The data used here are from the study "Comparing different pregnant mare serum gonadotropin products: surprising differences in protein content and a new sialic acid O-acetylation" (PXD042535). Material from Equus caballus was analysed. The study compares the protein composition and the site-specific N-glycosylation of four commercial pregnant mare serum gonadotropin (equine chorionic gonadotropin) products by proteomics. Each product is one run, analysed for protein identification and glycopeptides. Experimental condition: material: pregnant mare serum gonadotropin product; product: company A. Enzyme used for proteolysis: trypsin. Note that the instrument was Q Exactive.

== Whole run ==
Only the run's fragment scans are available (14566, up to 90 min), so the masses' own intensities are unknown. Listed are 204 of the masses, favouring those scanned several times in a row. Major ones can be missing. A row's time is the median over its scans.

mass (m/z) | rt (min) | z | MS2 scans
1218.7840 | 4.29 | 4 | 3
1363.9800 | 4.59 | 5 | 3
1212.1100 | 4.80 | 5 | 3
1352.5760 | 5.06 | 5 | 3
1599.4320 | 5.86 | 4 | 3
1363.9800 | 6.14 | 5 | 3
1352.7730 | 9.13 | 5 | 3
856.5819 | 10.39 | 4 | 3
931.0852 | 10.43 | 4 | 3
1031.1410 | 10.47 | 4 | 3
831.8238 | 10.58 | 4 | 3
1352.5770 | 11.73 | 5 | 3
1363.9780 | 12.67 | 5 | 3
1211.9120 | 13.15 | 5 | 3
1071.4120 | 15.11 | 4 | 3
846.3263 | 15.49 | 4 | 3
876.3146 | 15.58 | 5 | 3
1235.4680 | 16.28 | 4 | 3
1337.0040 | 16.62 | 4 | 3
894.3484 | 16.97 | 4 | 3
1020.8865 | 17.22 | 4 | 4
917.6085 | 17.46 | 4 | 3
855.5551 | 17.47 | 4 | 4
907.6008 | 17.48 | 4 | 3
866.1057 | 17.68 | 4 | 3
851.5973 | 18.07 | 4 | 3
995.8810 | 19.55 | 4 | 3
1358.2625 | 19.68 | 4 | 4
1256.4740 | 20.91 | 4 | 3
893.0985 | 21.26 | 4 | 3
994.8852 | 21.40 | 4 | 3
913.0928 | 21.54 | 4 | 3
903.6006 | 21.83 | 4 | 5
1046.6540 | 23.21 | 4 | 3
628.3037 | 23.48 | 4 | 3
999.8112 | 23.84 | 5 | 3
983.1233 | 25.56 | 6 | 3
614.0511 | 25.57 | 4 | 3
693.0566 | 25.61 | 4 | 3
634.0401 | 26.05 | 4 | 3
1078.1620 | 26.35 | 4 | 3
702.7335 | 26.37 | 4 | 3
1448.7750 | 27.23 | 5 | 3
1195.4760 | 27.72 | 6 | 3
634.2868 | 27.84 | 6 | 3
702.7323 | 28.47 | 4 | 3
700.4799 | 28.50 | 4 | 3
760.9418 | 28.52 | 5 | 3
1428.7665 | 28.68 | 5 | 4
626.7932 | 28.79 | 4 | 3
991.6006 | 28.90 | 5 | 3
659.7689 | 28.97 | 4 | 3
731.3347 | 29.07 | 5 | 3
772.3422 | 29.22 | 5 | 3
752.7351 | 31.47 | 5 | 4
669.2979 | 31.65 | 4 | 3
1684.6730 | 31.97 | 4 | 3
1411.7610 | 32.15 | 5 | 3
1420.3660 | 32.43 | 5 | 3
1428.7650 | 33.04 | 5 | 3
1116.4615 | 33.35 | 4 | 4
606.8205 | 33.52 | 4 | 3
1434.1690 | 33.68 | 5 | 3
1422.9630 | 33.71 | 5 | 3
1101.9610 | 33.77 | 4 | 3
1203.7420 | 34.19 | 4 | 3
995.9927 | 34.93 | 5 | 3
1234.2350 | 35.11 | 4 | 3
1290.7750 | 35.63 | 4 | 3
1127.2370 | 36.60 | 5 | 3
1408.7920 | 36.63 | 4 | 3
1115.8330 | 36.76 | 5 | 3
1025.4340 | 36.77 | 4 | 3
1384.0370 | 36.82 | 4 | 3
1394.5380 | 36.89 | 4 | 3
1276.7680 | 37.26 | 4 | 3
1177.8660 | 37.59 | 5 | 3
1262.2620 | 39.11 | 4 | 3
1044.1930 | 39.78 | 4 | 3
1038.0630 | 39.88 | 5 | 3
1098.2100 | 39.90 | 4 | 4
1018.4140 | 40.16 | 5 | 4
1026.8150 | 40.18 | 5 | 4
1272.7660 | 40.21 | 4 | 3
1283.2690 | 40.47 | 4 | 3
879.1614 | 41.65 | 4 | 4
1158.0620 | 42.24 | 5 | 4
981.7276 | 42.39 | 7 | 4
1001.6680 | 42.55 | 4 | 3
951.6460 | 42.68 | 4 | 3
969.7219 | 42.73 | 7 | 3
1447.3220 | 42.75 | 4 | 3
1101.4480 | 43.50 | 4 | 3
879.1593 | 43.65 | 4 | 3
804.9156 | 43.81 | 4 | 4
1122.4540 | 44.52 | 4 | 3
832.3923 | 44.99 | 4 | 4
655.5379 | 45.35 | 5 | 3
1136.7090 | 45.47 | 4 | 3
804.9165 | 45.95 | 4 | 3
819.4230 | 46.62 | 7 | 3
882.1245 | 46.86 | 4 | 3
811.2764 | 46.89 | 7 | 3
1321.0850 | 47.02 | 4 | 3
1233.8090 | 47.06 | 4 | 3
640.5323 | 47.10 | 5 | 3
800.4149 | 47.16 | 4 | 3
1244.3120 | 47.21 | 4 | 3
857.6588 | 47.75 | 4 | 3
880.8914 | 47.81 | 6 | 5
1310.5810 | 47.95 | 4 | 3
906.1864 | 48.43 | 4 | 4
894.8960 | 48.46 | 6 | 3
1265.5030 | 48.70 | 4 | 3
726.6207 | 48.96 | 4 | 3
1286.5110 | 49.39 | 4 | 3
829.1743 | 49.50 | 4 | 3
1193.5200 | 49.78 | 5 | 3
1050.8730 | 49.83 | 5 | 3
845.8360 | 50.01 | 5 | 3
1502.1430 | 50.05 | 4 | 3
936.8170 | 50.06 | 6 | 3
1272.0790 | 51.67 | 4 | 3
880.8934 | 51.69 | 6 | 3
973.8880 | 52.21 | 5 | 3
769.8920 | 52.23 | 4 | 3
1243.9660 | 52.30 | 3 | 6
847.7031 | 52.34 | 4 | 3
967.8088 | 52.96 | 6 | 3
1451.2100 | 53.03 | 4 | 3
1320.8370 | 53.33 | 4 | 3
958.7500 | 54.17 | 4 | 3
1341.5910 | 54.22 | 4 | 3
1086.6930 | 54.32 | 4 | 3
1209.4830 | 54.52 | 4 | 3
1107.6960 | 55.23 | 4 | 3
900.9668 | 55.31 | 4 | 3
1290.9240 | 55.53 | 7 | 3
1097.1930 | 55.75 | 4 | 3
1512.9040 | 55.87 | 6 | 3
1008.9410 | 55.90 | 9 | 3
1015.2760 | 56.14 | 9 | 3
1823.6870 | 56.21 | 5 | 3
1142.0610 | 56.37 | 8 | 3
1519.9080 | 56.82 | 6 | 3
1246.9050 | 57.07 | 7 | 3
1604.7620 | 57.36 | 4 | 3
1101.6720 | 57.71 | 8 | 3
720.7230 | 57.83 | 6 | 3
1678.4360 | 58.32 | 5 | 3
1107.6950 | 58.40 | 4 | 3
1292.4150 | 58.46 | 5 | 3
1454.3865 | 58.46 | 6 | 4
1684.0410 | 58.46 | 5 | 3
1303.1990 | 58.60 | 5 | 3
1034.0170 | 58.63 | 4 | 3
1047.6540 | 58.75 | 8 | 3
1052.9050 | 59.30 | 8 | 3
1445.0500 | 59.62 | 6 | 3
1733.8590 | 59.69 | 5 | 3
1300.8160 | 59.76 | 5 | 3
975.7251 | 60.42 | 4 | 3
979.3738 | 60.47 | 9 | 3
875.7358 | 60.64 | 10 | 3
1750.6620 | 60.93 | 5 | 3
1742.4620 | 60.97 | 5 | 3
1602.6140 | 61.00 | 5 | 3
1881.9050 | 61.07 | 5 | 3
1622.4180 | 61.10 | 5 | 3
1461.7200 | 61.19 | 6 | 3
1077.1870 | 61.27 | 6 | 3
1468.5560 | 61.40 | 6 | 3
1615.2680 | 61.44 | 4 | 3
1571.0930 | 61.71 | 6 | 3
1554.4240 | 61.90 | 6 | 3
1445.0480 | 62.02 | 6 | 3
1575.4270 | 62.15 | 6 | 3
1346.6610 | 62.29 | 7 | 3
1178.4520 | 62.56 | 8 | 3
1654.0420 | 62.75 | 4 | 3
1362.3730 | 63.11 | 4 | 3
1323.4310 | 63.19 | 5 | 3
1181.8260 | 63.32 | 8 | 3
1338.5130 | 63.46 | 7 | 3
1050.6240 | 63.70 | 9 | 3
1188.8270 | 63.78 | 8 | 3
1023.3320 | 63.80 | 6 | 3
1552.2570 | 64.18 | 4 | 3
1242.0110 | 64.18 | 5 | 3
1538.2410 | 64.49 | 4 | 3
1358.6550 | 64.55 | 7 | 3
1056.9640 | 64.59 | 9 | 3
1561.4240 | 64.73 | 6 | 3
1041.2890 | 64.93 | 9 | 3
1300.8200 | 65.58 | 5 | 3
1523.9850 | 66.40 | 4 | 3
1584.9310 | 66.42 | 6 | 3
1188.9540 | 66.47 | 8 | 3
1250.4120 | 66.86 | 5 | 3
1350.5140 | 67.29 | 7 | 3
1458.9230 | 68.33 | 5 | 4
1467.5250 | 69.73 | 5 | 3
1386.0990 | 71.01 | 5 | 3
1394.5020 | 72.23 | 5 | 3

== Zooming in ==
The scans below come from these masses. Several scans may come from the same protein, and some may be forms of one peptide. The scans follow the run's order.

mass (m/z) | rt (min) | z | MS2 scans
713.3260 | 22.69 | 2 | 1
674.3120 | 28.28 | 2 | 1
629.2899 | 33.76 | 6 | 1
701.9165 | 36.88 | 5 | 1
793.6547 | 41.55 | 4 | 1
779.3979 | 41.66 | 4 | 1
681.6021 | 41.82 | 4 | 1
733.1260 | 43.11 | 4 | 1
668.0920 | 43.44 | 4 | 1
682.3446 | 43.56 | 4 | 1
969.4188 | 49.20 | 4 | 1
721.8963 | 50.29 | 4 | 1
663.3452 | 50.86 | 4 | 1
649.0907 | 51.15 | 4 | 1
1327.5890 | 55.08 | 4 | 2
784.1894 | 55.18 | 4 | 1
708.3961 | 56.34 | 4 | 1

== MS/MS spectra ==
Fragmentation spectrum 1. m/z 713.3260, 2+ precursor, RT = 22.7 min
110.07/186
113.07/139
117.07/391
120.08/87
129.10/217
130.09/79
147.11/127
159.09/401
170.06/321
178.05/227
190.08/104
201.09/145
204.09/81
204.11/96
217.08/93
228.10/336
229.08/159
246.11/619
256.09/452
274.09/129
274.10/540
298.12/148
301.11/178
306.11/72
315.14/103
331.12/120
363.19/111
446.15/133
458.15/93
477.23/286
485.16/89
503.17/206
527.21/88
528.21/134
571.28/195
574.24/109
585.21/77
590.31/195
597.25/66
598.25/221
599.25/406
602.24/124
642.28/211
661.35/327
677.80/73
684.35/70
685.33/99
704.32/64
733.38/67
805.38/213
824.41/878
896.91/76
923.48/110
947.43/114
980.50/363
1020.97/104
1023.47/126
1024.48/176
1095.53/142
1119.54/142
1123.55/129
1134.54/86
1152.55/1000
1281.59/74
Fragment matches: y11 at 1152.55 | y7 at 824.41 | a2 at 246.11 | b2 at 274.10 | b2-H2O at 256.09 | a1 at 117.07 | y9 at 980.50 | y6 at 661.35 | y4 at 477.23 | y1-H2O at 129.10 | b5 at 503.17 | y5 at 590.31 | y10 at 1095.53 | b4 at 446.15 | y1 at 147.11 | b6 at 602.24 | b3 at 331.12 | y3 at 363.19 | y8 at 923.48 | a6 at 574.24 | SE internal at 217.08 | b5-H2O at 485.16 | y11-H2O at 1134.54 | y1-NH3 at 130.09 | y12 at 1281.59 | p-H2O^2 at 704.32
Matches:
1. (+57.02)-SEGDGVYALNSEK	0.60
2. SE(+57.02)GDGVYALNSEK	0.20
The fragments leave the site open.
Source protein: Haptoglobin (LOC100067869, F6XWM5), if the peptide is right

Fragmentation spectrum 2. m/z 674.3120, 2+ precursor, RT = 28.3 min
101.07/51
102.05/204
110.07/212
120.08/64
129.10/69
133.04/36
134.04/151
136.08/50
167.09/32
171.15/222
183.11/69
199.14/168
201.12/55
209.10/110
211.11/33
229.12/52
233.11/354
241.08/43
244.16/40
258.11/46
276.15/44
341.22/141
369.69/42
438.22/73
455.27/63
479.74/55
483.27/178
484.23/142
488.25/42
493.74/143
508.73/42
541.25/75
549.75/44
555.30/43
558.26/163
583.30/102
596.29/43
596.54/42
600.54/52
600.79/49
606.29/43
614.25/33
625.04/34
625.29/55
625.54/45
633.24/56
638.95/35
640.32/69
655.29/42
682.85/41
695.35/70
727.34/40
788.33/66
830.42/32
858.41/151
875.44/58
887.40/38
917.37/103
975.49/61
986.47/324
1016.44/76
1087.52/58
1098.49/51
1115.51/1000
Fragment matches: b9 at 1115.51 | y2 at 233.11 | b8 at 986.47 | a2 at 171.15 | Imm-H at 110.07 | Imm-E at 102.05 | b4 at 483.27 | b2 at 199.14 | b9^2 at 558.26 | y1 at 134.04 | b7 at 858.41 | b8^2 at 493.74 | b6 at 695.35 | Imm-F at 120.08 | a4 at 455.27 | a9 at 1087.52 | PDYQE internal at 633.24 | EV-CO internal at 201.12 | EV internal at 229.12 | Imm-Q at 101.07 | b9-NH3 at 1098.49 | Imm-Y at 136.08 | QE internal at 258.11 | b9-NH3^2 at 549.75 | EV-H2O internal at 211.11 | a7 at 830.42
Matches:
1. VVFHPDYQEVD	0.99
Source protein: Haptoglobin (LOC100067869, F6XWM5)

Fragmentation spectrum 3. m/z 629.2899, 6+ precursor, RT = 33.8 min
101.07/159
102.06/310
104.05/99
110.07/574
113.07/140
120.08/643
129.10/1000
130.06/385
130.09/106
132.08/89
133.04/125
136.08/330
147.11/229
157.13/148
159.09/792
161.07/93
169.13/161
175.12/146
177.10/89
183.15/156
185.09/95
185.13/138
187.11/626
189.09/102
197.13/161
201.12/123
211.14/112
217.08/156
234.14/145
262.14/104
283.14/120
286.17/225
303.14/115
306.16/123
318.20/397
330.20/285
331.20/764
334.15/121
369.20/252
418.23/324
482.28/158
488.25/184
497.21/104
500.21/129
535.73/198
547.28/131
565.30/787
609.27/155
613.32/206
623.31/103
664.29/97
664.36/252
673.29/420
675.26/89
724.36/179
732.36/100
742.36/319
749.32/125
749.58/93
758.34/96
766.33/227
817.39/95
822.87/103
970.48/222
Fragment matches: y1-H2O at 129.10 | Imm-W at 159.09 | y5 at 565.30 | y3 at 331.20 | Imm-F at 120.08 | Imm-H at 110.07 | b11^2 at 673.29 | y4 at 418.23 | Imm-E at 102.06 | y6 at 664.36 | y1 at 147.11 | b12^2 at 766.33 | b9^2 at 535.73 | Imm-Q at 101.07 | SE internal at 217.08 | b10^2 at 609.27 | y2 at 234.14 | y5-H2O at 547.28 | b8^2 at 500.21 | Imm-C(cam) at 133.04 | LS internal at 201.12 | b5^2 at 303.14 | y1-NH3 at 130.09 | b13^2 at 822.87 | SE-CO internal at 189.09 | b11-H2O^2 at 664.29 | SP internal at 185.09
Matches:
1. HKDHSPC(+57.02)HAFQWLSEENEEAHHTANLVFSPSK via the M+1 peak	0.50
2. HKDHSPC(+57.02)HAFQWLSEEN(+0.98)EEAHHTANLVFSPSK	0.20
3. HKDHSPC(+57.02)HAFQWLSEENEEAHHTAN(+0.98)LVFSPSK	0.20
The extra dalton could be deamidation or an isotope peak.
Source protein: Alpha-2-macroglobulin (A2M, F6RI47)

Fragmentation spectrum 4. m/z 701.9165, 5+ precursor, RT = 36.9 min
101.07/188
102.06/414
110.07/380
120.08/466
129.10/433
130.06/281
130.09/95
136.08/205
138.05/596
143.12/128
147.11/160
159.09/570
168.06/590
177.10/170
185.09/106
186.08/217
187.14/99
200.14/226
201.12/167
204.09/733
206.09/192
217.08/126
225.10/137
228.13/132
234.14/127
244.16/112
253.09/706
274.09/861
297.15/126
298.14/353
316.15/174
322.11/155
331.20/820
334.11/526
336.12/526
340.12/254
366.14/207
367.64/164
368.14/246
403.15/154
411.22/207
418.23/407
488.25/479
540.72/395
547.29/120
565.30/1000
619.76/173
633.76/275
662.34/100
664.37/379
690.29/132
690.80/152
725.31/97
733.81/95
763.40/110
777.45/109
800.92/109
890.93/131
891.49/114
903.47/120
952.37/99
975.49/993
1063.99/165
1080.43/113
Fragment matches: y5 at 565.30 | y3 at 331.20 | b2 at 253.09 | Imm-W at 159.09 | Imm-F at 120.08 | y1-H2O at 129.10 | Imm-E at 102.06 | y4 at 418.23 | b9^2 at 540.72 | Imm-H at 110.07 | y6 at 664.37 | b10^2 at 633.76 | b3 at 340.12 | b6^2 iso1 at 368.14 | NL-CO internal at 200.14 | Imm-Q at 101.07 | LS internal at 201.12 | b6^2 at 367.64 | y1 at 147.11 | b3-H2O at 322.11 | b7^2 at 403.15 | b11^2 iso1 at 690.80 | a2 at 225.10 | b11^2 at 690.29 | NL internal at 228.13 | y16^2 at 890.93 | y2 at 234.14 | SE internal at 217.08 | y5-H2O at 547.29 | y8 at 891.49 | b9 at 1080.43 | y7 at 777.45 | SP internal at 185.09 | b8 at 952.37 | b12-NH3^2 at 725.31 | y1-NH3 at 130.09 | b12^2 at 733.81
Matches:
1. DHSPC(+57.02)HAFQWLSEENEEAHHTANLVFSPSK via the M+1 peak	0.90
2. DHSPC(+57.02)HAFQWLSEEN(+0.98)EEAHHTANLVFSPSK	0.10
The extra dalton could be deamidation or an isotope peak.
Source protein: Alpha-2-macroglobulin (A2M, F6RI47)

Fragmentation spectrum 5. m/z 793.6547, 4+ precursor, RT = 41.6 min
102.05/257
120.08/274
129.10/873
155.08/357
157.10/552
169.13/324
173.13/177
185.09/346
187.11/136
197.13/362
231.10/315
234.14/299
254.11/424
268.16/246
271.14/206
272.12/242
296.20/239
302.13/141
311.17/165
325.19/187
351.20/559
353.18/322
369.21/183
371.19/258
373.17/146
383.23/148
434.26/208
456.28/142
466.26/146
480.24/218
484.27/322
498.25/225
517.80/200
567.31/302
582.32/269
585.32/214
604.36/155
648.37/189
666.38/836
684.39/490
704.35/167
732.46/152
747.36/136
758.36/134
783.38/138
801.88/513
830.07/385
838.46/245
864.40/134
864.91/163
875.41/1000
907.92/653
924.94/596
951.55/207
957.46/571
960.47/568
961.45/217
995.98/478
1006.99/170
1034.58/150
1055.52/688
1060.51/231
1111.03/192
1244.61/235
Fragment matches: y15^2 at 875.41 | y1-H2O at 129.10 | b7-H2O at 666.38 | y16^2 at 924.94 | y17^2 at 960.47 | a2 at 157.10 | y14^2 at 801.88 | b7 at 684.39 | y18^2 at 995.98 | b3-H2O at 254.11 | y23^3 at 830.07 | VP internal at 197.13 | PG internal at 155.08 | b2 at 185.09 | VP-CO internal at 169.13 | b4-H2O at 353.18 | b5 at 484.27 | TE internal at 231.10 | b6-H2O at 567.31 | y2 at 234.14 | Imm-F at 120.08 | b4 at 371.19 | Imm-E at 102.05 | PGL internal at 268.16 | b9 at 838.46 | b3 at 272.12 | y23^2 at 1244.61 | y19^2 at 1060.51 | PGLTE internal at 498.25 | b6 at 585.32 | y4 at 434.26 | b10 at 951.55 | y20^2 at 1111.03 | PGLT internal at 369.21 | y6 at 604.36 | y7 at 732.46 | b11-H2O at 1034.58 | b5-H2O at 466.26 | TEAA internal at 373.17 | a5 at 456.28 | TEA internal at 302.13 | SV internal at 187.11 | y13^2 at 758.36
Matches:
1. SPSVLTVPGLTEAAVFSC(+57.02)EAH(+57.02)NDKGLTVSK	0.55
2. SPSVLTVPGLTEAAVFSC(+57.02)EAHND(+57.02)KGLTVSK	0.05
3. SPSVLTVPGLTEAAVFSC(+57.02)E(+57.02)AHNDKGLTVSK	0.05
The fragments leave the site open.
Source protein: Tyrosine-protein kinase Mer (MERTK, F6Y5H9), if the peptide is right

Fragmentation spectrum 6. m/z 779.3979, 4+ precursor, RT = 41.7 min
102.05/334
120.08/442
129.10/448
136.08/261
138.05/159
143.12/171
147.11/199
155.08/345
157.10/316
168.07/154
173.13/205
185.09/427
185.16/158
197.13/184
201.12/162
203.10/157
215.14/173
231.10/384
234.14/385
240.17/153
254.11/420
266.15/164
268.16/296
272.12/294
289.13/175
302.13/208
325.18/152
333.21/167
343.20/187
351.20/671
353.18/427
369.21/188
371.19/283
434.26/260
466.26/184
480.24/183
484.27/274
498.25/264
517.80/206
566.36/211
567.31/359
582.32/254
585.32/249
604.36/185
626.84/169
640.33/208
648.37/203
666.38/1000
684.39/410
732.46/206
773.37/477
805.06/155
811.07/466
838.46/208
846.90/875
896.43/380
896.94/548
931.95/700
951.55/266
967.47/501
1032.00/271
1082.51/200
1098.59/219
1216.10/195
Fragment matches: b7-H2O at 666.38 | y15^2 at 846.90 | y17^2 at 931.95 | y16^2 iso1 at 896.94 | y18^2 at 967.47 | y14^2 at 773.37 | y23^3 at 811.07 | y1-H2O at 129.10 | Imm-F at 120.08 | b2 at 185.09 | b4-H2O at 353.18 | b3-H2O at 254.11 | b7 at 684.39 | y2 at 234.14 | TE internal at 231.10 | y16^2 at 896.43 | b6-H2O at 567.31 | PG internal at 155.08 | Imm-E at 102.05 | a2 at 157.10 | PGL internal at 268.16 | b3 at 272.12 | b4 at 371.19 | b5 at 484.27 | y19^2 at 1032.00 | b10 at 951.55 | PGLTE internal at 498.25 | y4 at 434.26 | b6 at 585.32 | y10 at 1098.59 | TEA internal at 302.13 | b9 at 838.46 | y7 at 732.46 | TV-CO internal at 173.13 | y20^2 at 1082.51 | y1 at 147.11 | y23^2 at 1216.10 | PGLT internal at 369.21 | a4 at 343.20 | y6 at 604.36 | b5-H2O at 466.26 | VP internal at 197.13 | LT internal at 215.14 | y3 at 333.21 | TV internal at 201.12 | TE-CO internal at 203.10
Matches:
1. SPSVLTVPGLTEAAVFSC(+57.02)EAHNDKGLTVSK	0.99
Source protein: Tyrosine-protein kinase Mer (MERTK, F6Y5H9)

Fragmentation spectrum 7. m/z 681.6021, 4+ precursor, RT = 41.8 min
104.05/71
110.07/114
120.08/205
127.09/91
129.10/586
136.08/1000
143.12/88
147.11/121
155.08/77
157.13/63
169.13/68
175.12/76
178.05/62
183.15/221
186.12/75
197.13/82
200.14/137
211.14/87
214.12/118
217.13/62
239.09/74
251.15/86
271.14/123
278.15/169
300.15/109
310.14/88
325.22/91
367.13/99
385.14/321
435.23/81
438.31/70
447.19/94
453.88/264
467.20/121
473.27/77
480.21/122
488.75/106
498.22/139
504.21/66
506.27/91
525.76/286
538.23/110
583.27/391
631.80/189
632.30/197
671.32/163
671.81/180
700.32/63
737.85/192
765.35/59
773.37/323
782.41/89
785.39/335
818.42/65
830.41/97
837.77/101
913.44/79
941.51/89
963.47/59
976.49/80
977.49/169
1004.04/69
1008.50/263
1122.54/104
Fragment matches: Imm-Y at 136.08 | y9^2 at 583.27 | y13^2 at 785.39 | y8^2 at 525.76 | y11^3 at 453.88 | Imm-F at 120.08 | y10^2 iso1 at 632.30 | y10^2 at 631.80 | y11-NH3^2 at 671.81 | y11-H2O^2 at 671.32 | b4 at 271.14 | b3 at 214.12 | PFSD internal at 447.19 | PVK internal at 325.22 | PPN(+0.98) internal at 310.14 | y3 at 435.23 | b10 at 913.44 | y1 at 175.12 | a3 at 186.12 | PVKI internal at 438.31 | y17^2 at 1004.04 | y21^3 at 818.42
Matches:
1. GGVGPFSDPVKIPIPPN(+0.98)GESWRPYR	0.90
Source protein: Tyrosine-protein kinase Mer (MERTK, F6Y5H9)

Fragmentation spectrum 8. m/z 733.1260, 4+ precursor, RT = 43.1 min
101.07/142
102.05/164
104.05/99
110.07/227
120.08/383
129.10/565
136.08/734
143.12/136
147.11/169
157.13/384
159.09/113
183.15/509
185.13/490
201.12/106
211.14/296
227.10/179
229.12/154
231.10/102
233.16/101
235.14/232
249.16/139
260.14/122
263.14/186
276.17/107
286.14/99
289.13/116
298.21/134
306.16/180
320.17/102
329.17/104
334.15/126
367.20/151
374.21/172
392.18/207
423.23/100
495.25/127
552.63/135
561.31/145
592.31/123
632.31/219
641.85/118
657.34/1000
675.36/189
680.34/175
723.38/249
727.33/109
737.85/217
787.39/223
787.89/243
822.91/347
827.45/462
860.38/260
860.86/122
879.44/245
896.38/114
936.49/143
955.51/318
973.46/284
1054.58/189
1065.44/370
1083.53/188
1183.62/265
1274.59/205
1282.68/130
Fragment matches: y5 at 657.34 | Imm-Y at 136.08 | PI-CO internal at 183.15 | y7 at 827.45 | Imm-F at 120.08 | y8 at 955.51 | PI internal at 211.14 | b8 at 973.46 | y10 at 1183.62 | b7 at 860.38 | y12^2 at 723.38 | YV-CO internal at 235.14 | Imm-H at 110.07 | YVE internal at 392.18 | b11 at 1274.59 | y9 at 1054.58 | YV internal at 263.14 | PIY internal at 374.21 | Imm-E at 102.05 | IN(+0.98) internal at 229.12 | Imm-Q at 101.07 | y14^3 at 552.63 | y11 at 1282.68 | y10^2 at 592.31 | b2 at 260.14 | y11^2 at 641.85 | y2 at 276.17 | IN(+0.98)-CO internal at 201.12 | y5^2 at 329.17 | y5-H2O^2 at 320.17 | y3 at 423.23 | Imm-M at 104.05
Matches:
1. MKIN(+0.98)NEEIVSDPIYVEVQGLPHFTR	0.45
2. MKINN(+0.98)EEIVSDPIYVEVQGLPHFTR	0.45
The fragments leave the site open.
Source protein: Tyrosine-protein kinase Mer (MERTK, F6Y5H9)

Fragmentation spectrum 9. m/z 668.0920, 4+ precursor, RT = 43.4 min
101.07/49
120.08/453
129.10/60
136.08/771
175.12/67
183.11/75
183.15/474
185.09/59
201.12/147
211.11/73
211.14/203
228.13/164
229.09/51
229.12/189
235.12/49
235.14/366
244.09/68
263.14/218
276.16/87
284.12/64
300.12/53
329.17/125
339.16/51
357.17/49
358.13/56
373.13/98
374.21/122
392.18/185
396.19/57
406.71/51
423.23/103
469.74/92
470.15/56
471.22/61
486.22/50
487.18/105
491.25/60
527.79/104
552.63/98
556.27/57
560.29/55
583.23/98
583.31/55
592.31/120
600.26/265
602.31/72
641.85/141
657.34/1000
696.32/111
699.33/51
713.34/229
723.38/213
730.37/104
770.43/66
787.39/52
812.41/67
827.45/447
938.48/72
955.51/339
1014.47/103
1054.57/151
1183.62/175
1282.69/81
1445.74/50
Fragment matches: y5 at 657.34 | Imm-Y at 136.08 | PI-CO internal at 183.15 | Imm-F at 120.08 | y7 at 827.45 | YV-CO internal at 235.14 | y8 at 955.51 | b5 at 600.26 | b6 at 713.34 | YV internal at 263.14 | y12^2 at 723.38 | PI internal at 211.14 | VE internal at 229.12 | YVE internal at 392.18 | y10 at 1183.62 | b2 at 228.13 | y9 at 1054.57 | VE-CO internal at 201.12 | y11^2 at 641.85 | y5^2 at 329.17 | PIY internal at 374.21 | y10^2 at 592.31 | b6-NH3 at 696.32 | NNEE internal at 487.18 | y9^2 at 527.79 | y3 at 423.23 | b9 at 1014.47 | b5-NH3 at 583.23 | y14^3 at 552.63 | NEE internal at 373.13 | y8-NH3^2 at 469.74 | y2 at 276.16 | y11 at 1282.69 | b2-NH3 at 211.11 | PIYVE internal at 602.31 | y8-NH3 at 938.48 | NE internal at 244.09 | b7 at 812.41 | y1 at 175.12 | y6 at 770.43 | b4 at 471.22 | YVEV internal at 491.25 | NNE internal at 358.13 | y4 at 560.29 | y10-H2O^2 at 583.31 | SDP internal at 300.12 | NN internal at 229.09 | EVQ-H2O internal at 339.16 | NEEI internal at 486.22 | y12 at 1445.74 | EVQ internal at 357.17 | PH internal at 235.12 | Imm-Q at 101.07
Matches:
1. INNEEIVSDPIYVEVQGLPHFTR	0.99
Source protein: Tyrosine-protein kinase Mer (MERTK, F6Y5H9)

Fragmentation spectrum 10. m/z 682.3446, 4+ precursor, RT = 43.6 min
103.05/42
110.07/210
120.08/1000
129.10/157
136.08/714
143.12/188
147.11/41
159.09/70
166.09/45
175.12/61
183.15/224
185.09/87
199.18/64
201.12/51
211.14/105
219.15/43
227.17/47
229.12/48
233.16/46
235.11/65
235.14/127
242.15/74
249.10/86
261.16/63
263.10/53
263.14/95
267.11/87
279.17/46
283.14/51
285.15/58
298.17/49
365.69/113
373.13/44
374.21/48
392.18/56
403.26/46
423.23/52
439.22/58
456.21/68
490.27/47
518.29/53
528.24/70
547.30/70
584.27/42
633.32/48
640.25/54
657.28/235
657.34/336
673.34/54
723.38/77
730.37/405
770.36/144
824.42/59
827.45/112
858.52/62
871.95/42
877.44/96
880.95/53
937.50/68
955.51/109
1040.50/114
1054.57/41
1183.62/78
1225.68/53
Against scan 9, this peptide measures about 57.01 Da heavier. Shared peaks include scan 9's y1, y3, y5, y7, y8, y9, y10 and y12^2. Shifted by that mass: that scan's b4 to 528.24, b5 to 657.28, b6 to 770.36.
Fragment matches: Imm-F at 120.08 | Imm-Y at 136.08 | y5 at 657.34 | b5 at 657.28 | PI-CO internal at 183.15 | Imm-H at 110.07 | a1 at 143.12 | b6 at 770.36 | YV-CO internal at 235.14 | y7 at 827.45 | y8 at 955.51 | PI internal at 211.14 | y15-NH3^2 at 877.44 | YV internal at 263.14 | y10 at 1183.62 | y12^2 at 723.38 | b4 at 528.24 | y8-H2O at 937.50 | y1 at 175.12 | b2 at 285.15 | YVE internal at 392.18 | b5-NH3 at 640.25 | y3 at 423.23 | VE-CO internal at 201.12 | PIY internal at 374.21 | VE internal at 229.12 | NEE internal at 373.13 | y9 at 1054.57
Matches:
1. (+57.02)-INNEEIVSDPIYVEVQGLPHFTR	0.70
Source protein: Tyrosine-protein kinase Mer (MERTK, F6Y5H9), if the peptide is right

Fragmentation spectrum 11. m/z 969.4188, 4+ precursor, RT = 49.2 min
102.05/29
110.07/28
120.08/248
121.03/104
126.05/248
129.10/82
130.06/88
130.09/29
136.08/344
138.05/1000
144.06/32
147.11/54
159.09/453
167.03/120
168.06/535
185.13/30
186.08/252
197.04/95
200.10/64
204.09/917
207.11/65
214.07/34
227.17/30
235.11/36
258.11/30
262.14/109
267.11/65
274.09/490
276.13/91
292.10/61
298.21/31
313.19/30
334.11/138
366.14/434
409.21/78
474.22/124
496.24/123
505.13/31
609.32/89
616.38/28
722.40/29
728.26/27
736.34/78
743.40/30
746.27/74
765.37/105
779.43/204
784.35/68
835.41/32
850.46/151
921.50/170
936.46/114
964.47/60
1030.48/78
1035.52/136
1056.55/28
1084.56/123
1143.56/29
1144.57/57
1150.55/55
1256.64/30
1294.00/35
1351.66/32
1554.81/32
Fragment matches: Imm-W at 159.09 | Imm-Y at 136.08 | Imm-F at 120.08 | y7 at 779.43 | y9 at 921.50 | y8 at 850.46 | y4 at 496.24 | y10 at 1084.56 | y2 at 262.14 | b2 at 276.13 | y5 at 609.32 | y1-H2O at 129.10 | y3 at 409.21 | AAG internal at 200.10 | y1 at 147.11 | AAGI internal at 313.19 | Imm-E at 102.05 | y6 at 722.40 | y1-NH3 at 130.09 | Imm-H at 110.07
Matches:
1. FQEDTC(+57.02)YGDAGSAFVIHDEEDDTWYAAGILSFDK via the M+2 peak	0.90
Source protein: Haptoglobin (LOC100067869, F6XWM5)

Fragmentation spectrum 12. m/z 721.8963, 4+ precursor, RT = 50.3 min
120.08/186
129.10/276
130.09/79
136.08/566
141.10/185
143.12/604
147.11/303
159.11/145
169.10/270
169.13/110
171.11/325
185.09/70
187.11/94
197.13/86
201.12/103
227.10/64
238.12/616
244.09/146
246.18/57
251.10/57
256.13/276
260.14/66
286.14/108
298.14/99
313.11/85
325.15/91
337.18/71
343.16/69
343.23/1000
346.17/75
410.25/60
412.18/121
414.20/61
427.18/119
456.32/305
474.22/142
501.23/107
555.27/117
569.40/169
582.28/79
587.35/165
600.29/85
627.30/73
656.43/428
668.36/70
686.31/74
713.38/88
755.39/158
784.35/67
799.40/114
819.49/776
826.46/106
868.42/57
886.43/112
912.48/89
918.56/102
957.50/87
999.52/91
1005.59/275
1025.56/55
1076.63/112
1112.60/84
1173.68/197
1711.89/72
Fragment matches: y3 at 343.23 | y7 at 819.49 | SPA-H2O internal at 238.12 | a2 at 143.12 | Imm-Y at 136.08 | y6 at 656.43 | b2 at 171.11 | y4 at 456.32 | y1 at 147.11 | y1-H2O at 129.10 | SPA internal at 256.13 | y9 at 1005.59 | PA internal at 169.10 | y11 at 1173.68 | PA-CO internal at 141.10 | y5 at 569.40 | y11^2 at 587.35 | DQ internal at 244.09 | SV-CO internal at 159.11 | PEAE internal at 427.18 | y10 at 1076.63 | PV-CO internal at 169.13 | b3 at 286.14 | b5 at 501.23 | b8 at 826.46 | LS internal at 201.12 | y8 at 918.56 | PEA internal at 298.14 | SV internal at 187.11 | b7 at 713.38 | b9 at 957.50 | PV internal at 197.13 | b6 at 600.29 | b6-H2O at 582.28 | y1-NH3 at 130.09 | PEAELS internal at 627.30 | b16 at 1711.89 | SP internal at 185.09 | VDQ internal at 343.16 | MK internal at 260.14 | PE internal at 227.10 | b4 at 414.20 | y7^2 at 410.25 | y2 at 246.18 | YS internal at 251.10
Matches:
1. AVDQSVLLMKPEAELSPASVYSLLPVK	0.99
Source protein: Alpha-2-macroglobulin (A2M, F6RI47)

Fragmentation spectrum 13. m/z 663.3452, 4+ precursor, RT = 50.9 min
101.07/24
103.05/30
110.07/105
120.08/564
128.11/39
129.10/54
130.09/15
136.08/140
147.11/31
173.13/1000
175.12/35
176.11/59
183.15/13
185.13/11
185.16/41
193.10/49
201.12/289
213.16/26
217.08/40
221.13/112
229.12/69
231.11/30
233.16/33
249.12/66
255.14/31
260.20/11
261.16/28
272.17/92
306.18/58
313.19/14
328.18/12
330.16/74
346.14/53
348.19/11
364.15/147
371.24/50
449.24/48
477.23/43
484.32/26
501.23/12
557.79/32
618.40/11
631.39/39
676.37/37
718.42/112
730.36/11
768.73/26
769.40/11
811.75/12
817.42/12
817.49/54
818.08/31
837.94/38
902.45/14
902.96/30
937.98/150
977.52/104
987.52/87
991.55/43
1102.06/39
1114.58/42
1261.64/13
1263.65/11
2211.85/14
Fragment matches: a2 at 173.13 | Imm-F at 120.08 | b2 at 201.12 | y15^2 at 937.98 | FTD internal at 364.15 | y6 at 718.42 | FT-CO internal at 221.13 | Imm-H at 110.07 | y8 at 977.52 | y2 at 272.17 | y16^2 at 987.52 | TDL internal at 330.16 | DL internal at 229.12 | FT internal at 249.12 | y7 at 817.49 | FTD-H2O internal at 346.14 | y3 at 371.24 | b4 at 449.24 | LFTD internal at 477.23 | y9 at 1114.58 | LV-CO internal at 185.16 | TD internal at 217.08 | y5 at 631.39 | y13^2 at 837.94 | y1 at 175.12 | LF-CO internal at 233.16 | y9^2 at 557.79 | y2-NH3 at 255.14 | FT-H2O internal at 231.11 | LF internal at 261.16 | y4 at 484.32 | LV internal at 213.16 | y14^2 at 902.45 | y10 at 1261.64 | AEK(+57.02)D internal at 501.23 | DLV internal at 328.18 | y20^3 at 817.42 | b3 at 348.19
Matches:
1. SLFTDLVAEK(+57.02)DLFHC(+57.02)VSFIVPR	0.50
2. SLFTDLVAEKD(+57.02)LFHC(+57.02)VSFIVPR	0.20
The fragments leave the site open.
Source protein: Alpha-2-macroglobulin (A2M, F6RI47), if the peptide is right

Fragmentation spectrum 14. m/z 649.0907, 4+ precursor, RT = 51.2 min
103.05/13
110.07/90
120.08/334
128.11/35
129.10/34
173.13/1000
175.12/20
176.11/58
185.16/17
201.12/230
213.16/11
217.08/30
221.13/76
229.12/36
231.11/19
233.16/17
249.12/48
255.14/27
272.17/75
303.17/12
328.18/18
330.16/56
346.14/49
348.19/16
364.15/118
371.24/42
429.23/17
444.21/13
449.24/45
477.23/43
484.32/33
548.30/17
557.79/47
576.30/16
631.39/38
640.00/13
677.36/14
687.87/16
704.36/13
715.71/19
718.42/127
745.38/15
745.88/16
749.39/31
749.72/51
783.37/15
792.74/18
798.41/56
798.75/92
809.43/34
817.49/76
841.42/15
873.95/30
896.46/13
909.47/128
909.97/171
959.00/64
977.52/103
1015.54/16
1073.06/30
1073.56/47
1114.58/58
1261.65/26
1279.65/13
Fragment matches: a2 at 173.13 | Imm-F at 120.08 | b2 at 201.12 | y15^2 iso1 at 909.97 | y15^2 at 909.47 | y6 at 718.42 | FTD internal at 364.15 | y8 at 977.52 | y20^3 iso1 at 798.75 | Imm-H at 110.07 | y7 at 817.49 | FT-CO internal at 221.13 | y2 at 272.17 | y16^2 at 959.00 | y9 at 1114.58 | TDL internal at 330.16 | y20^3 at 798.41 | y19^3 iso1 at 749.72 | FTD-H2O internal at 346.14 | FT internal at 249.12 | y9^2 at 557.79 | y18^2 iso1 at 1073.56 | b4 at 449.24 | LFTD internal at 477.23 | y3 at 371.24 | y5 at 631.39 | DL internal at 229.12 | y13^2 at 809.43 | y4 at 484.32 | y19^3 at 749.39 | y14^2 at 873.95 | y18^2 at 1073.06 | TD internal at 217.08 | y2-NH3 at 255.14 | y10 at 1261.65 | y1 at 175.12 | FT-H2O internal at 231.11 | y18^3 at 715.71 | DLV internal at 328.18 | LV-CO internal at 185.16 | TDLV internal at 429.23 | y17^2 at 1015.54 | y11^2 at 687.87 | y12^2 iso1 at 745.88 | b3 at 348.19 | y12^2 at 745.38 | y17^3 at 677.36 | AEKD internal at 444.21 | LV internal at 213.16
Matches:
1. SLFTDLVAEKDLFHC(+57.02)VSFIVPR	0.99
Source protein: Alpha-2-macroglobulin (A2M, F6RI47)

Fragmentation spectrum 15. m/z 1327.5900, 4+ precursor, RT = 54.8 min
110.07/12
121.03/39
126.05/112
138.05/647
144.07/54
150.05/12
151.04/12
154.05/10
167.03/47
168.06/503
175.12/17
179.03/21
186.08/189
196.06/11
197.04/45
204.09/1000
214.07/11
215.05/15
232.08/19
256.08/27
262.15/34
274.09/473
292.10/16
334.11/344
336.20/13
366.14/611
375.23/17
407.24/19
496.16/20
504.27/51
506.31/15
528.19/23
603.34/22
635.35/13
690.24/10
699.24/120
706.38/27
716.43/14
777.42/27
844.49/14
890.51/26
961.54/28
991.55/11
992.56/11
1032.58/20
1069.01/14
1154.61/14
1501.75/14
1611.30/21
Fragment matches: none
Matches: none found

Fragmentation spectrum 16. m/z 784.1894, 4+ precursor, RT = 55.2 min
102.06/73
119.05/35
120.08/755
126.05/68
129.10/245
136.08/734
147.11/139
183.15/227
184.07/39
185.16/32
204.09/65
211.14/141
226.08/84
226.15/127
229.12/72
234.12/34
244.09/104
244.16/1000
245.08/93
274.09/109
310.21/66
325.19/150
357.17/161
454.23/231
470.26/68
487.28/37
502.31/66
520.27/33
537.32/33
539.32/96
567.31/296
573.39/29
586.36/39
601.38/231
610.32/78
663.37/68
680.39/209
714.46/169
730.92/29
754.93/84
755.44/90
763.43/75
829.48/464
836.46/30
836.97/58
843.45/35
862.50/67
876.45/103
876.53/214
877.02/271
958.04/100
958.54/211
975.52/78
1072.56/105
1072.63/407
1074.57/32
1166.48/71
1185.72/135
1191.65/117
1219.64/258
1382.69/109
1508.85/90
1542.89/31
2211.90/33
Fragment matches: y2 at 244.16 | Imm-F at 120.08 | Imm-Y at 136.08 | b7 at 829.48 | y9 at 1072.63 | PLNEL internal at 567.31 | b10 at 1219.64 | y1-H2O at 129.10 | PLNE internal at 454.23 | b5 at 601.38 | PL-CO internal at 183.15 | y15^2 at 876.53 | b8 at 958.54 | PLNELI internal at 680.39 | b6 at 714.46 | LNE internal at 357.17 | PLN internal at 325.19 | PL internal at 211.14 | y1 at 147.11 | y10 at 1185.72 | y2-H2O at 226.15 | a10 at 1191.65 | b11 at 1382.69 | b9 at 1072.56 | EN internal at 244.09 | y16^2 at 958.04 | DE internal at 245.08 | EN-H2O internal at 226.08 | b10^2 at 610.32 | y6 at 763.43 | Imm-E at 102.06 | LD internal at 229.12 | y4-NH3 at 470.26 | y7 at 862.50 | PLV internal at 310.21 | b4 at 502.31 | PLVYI internal at 586.36 | y4 at 487.28 | YIKD internal at 520.27 | a5 at 573.39
Matches:
1. FRVVVLDENFYPLNELIPLVYIKDPK	0.99
Source protein: Alpha-2-macroglobulin (A2M, F6RI47)

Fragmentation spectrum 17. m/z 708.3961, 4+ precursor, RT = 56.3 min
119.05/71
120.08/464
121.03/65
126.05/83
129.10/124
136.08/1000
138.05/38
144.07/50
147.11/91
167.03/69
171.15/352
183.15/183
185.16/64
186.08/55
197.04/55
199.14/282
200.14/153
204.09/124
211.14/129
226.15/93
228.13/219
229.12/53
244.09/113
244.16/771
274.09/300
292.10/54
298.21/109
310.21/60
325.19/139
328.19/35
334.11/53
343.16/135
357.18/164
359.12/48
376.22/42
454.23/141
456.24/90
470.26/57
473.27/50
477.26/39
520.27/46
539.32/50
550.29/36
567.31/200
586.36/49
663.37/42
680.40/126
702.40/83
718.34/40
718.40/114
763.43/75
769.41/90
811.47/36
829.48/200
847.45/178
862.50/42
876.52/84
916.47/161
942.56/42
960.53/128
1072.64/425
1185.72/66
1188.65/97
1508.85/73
Relative to scan 16, this peptide measures about 303.17 Da lighter. Recurring here: scan 16's y1, y2, y6, y7, y9, y10 and y15^2. Moved by the same mass: that scan's b4 to 199.14 (b2 here), b5 to 298.21 (b3 here), b9 to 769.41 (b7 here), b10 to 916.47 (b8 here).
Fragment matches: Imm-Y at 136.08 | y2 at 244.16 | Imm-F at 120.08 | y9 at 1072.64 | a2 at 171.15 | b2 at 199.14 | LN internal at 228.13 | PLNEL internal at 567.31 | PL-CO internal at 183.15 | LNE internal at 357.18 | b8 at 916.47 | LN-CO internal at 200.14 | PLNE internal at 454.23 | PLN internal at 325.19 | PL internal at 211.14 | PLNELI internal at 680.40 | y1-H2O at 129.10 | EN internal at 244.09 | b3 at 298.21 | y2-H2O at 226.15 | y1 at 147.11 | b7 at 769.41 | y15^2 at 876.52 | y6 at 763.43 | y10 at 1185.72 | PLV internal at 310.21 | y4-NH3 at 470.26 | LD internal at 229.12 | PLVY internal at 473.27 | PLVYI internal at 586.36 | DEN internal at 359.12 | YIKD internal at 520.27 | y7 at 862.50 | VLD internal at 328.19
Matches:
1. VVVLDENFYPLNELIPLVYIKDPK	0.90
Source protein: Alpha-2-macroglobulin (A2M, F6RI47)

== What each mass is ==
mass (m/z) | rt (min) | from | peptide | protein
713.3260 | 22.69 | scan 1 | (+57.02)-SEGDGVYALNSEK (uncertain) | Haptoglobin (F6XWM5), if the peptide is right
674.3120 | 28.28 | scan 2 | VVFHPDYQEVD | Haptoglobin (F6XWM5)
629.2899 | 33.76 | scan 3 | HKDHSPC(+57.02)HAFQWLSEENEEAHHTANLVFSPSK via the M+1 peak (uncertain) | A2M
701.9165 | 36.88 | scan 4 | DHSPC(+57.02)HAFQWLSEENEEAHHTANLVFSPSK via the M+1 peak | A2M
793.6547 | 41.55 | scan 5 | SPSVLTVPGLTEAAVFSC(+57.02)EAH(+57.02)NDKGLTVSK (uncertain) | MERTK, if the peptide is right
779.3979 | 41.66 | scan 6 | SPSVLTVPGLTEAAVFSC(+57.02)EAHNDKGLTVSK | MERTK
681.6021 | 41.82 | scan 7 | GGVGPFSDPVKIPIPPN(+0.98)GESWRPYR | MERTK
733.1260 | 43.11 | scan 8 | MKIN(+0.98)NEEIVSDPIYVEVQGLPHFTR (site uncertain) | MERTK
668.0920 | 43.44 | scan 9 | INNEEIVSDPIYVEVQGLPHFTR | MERTK
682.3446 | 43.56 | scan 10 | (+57.02)-INNEEIVSDPIYVEVQGLPHFTR (uncertain) | MERTK, if the peptide is right
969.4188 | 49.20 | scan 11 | FQEDTC(+57.02)YGDAGSAFVIHDEEDDTWYAAGILSFDK via the M+2 peak | Haptoglobin (F6XWM5)
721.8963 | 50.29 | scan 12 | AVDQSVLLMKPEAELSPASVYSLLPVK | A2M
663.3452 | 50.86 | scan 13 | SLFTDLVAEK(+57.02)DLFHC(+57.02)VSFIVPR (only a guess) | A2M, if the peptide is right
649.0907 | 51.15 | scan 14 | SLFTDLVAEKDLFHC(+57.02)VSFIVPR | A2M
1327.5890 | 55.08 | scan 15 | unknown | -
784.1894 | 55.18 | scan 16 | FRVVVLDENFYPLNELIPLVYIKDPK | A2M
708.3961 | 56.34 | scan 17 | VVVLDENFYPLNELIPLVYIKDPK | A2M

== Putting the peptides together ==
- Scans 2 and 11: 2 peptides of Haptoglobin (LOC100067869, F6XWM5). These scans cover residues 196-206 and 306-339 of its 366 residues. Scan 1 may belong here too.
- Scans 3, 4, 12, 14, 16 and 17: 6 peptides of Alpha-2-macroglobulin (A2M, F6RI47). These scans cover residues 72-93, 146-171, 425-456 and 599-625 of its 1476 residues. Scan 13 may belong here too.
- Scans 6, 7, 8 and 9: 4 peptides of Tyrosine-protein kinase Mer (MERTK, F6Y5H9). These scans cover residues 431-455, 499-528 and 721-745 of its 1258 residues. Scans 5 and 10 may belong here too.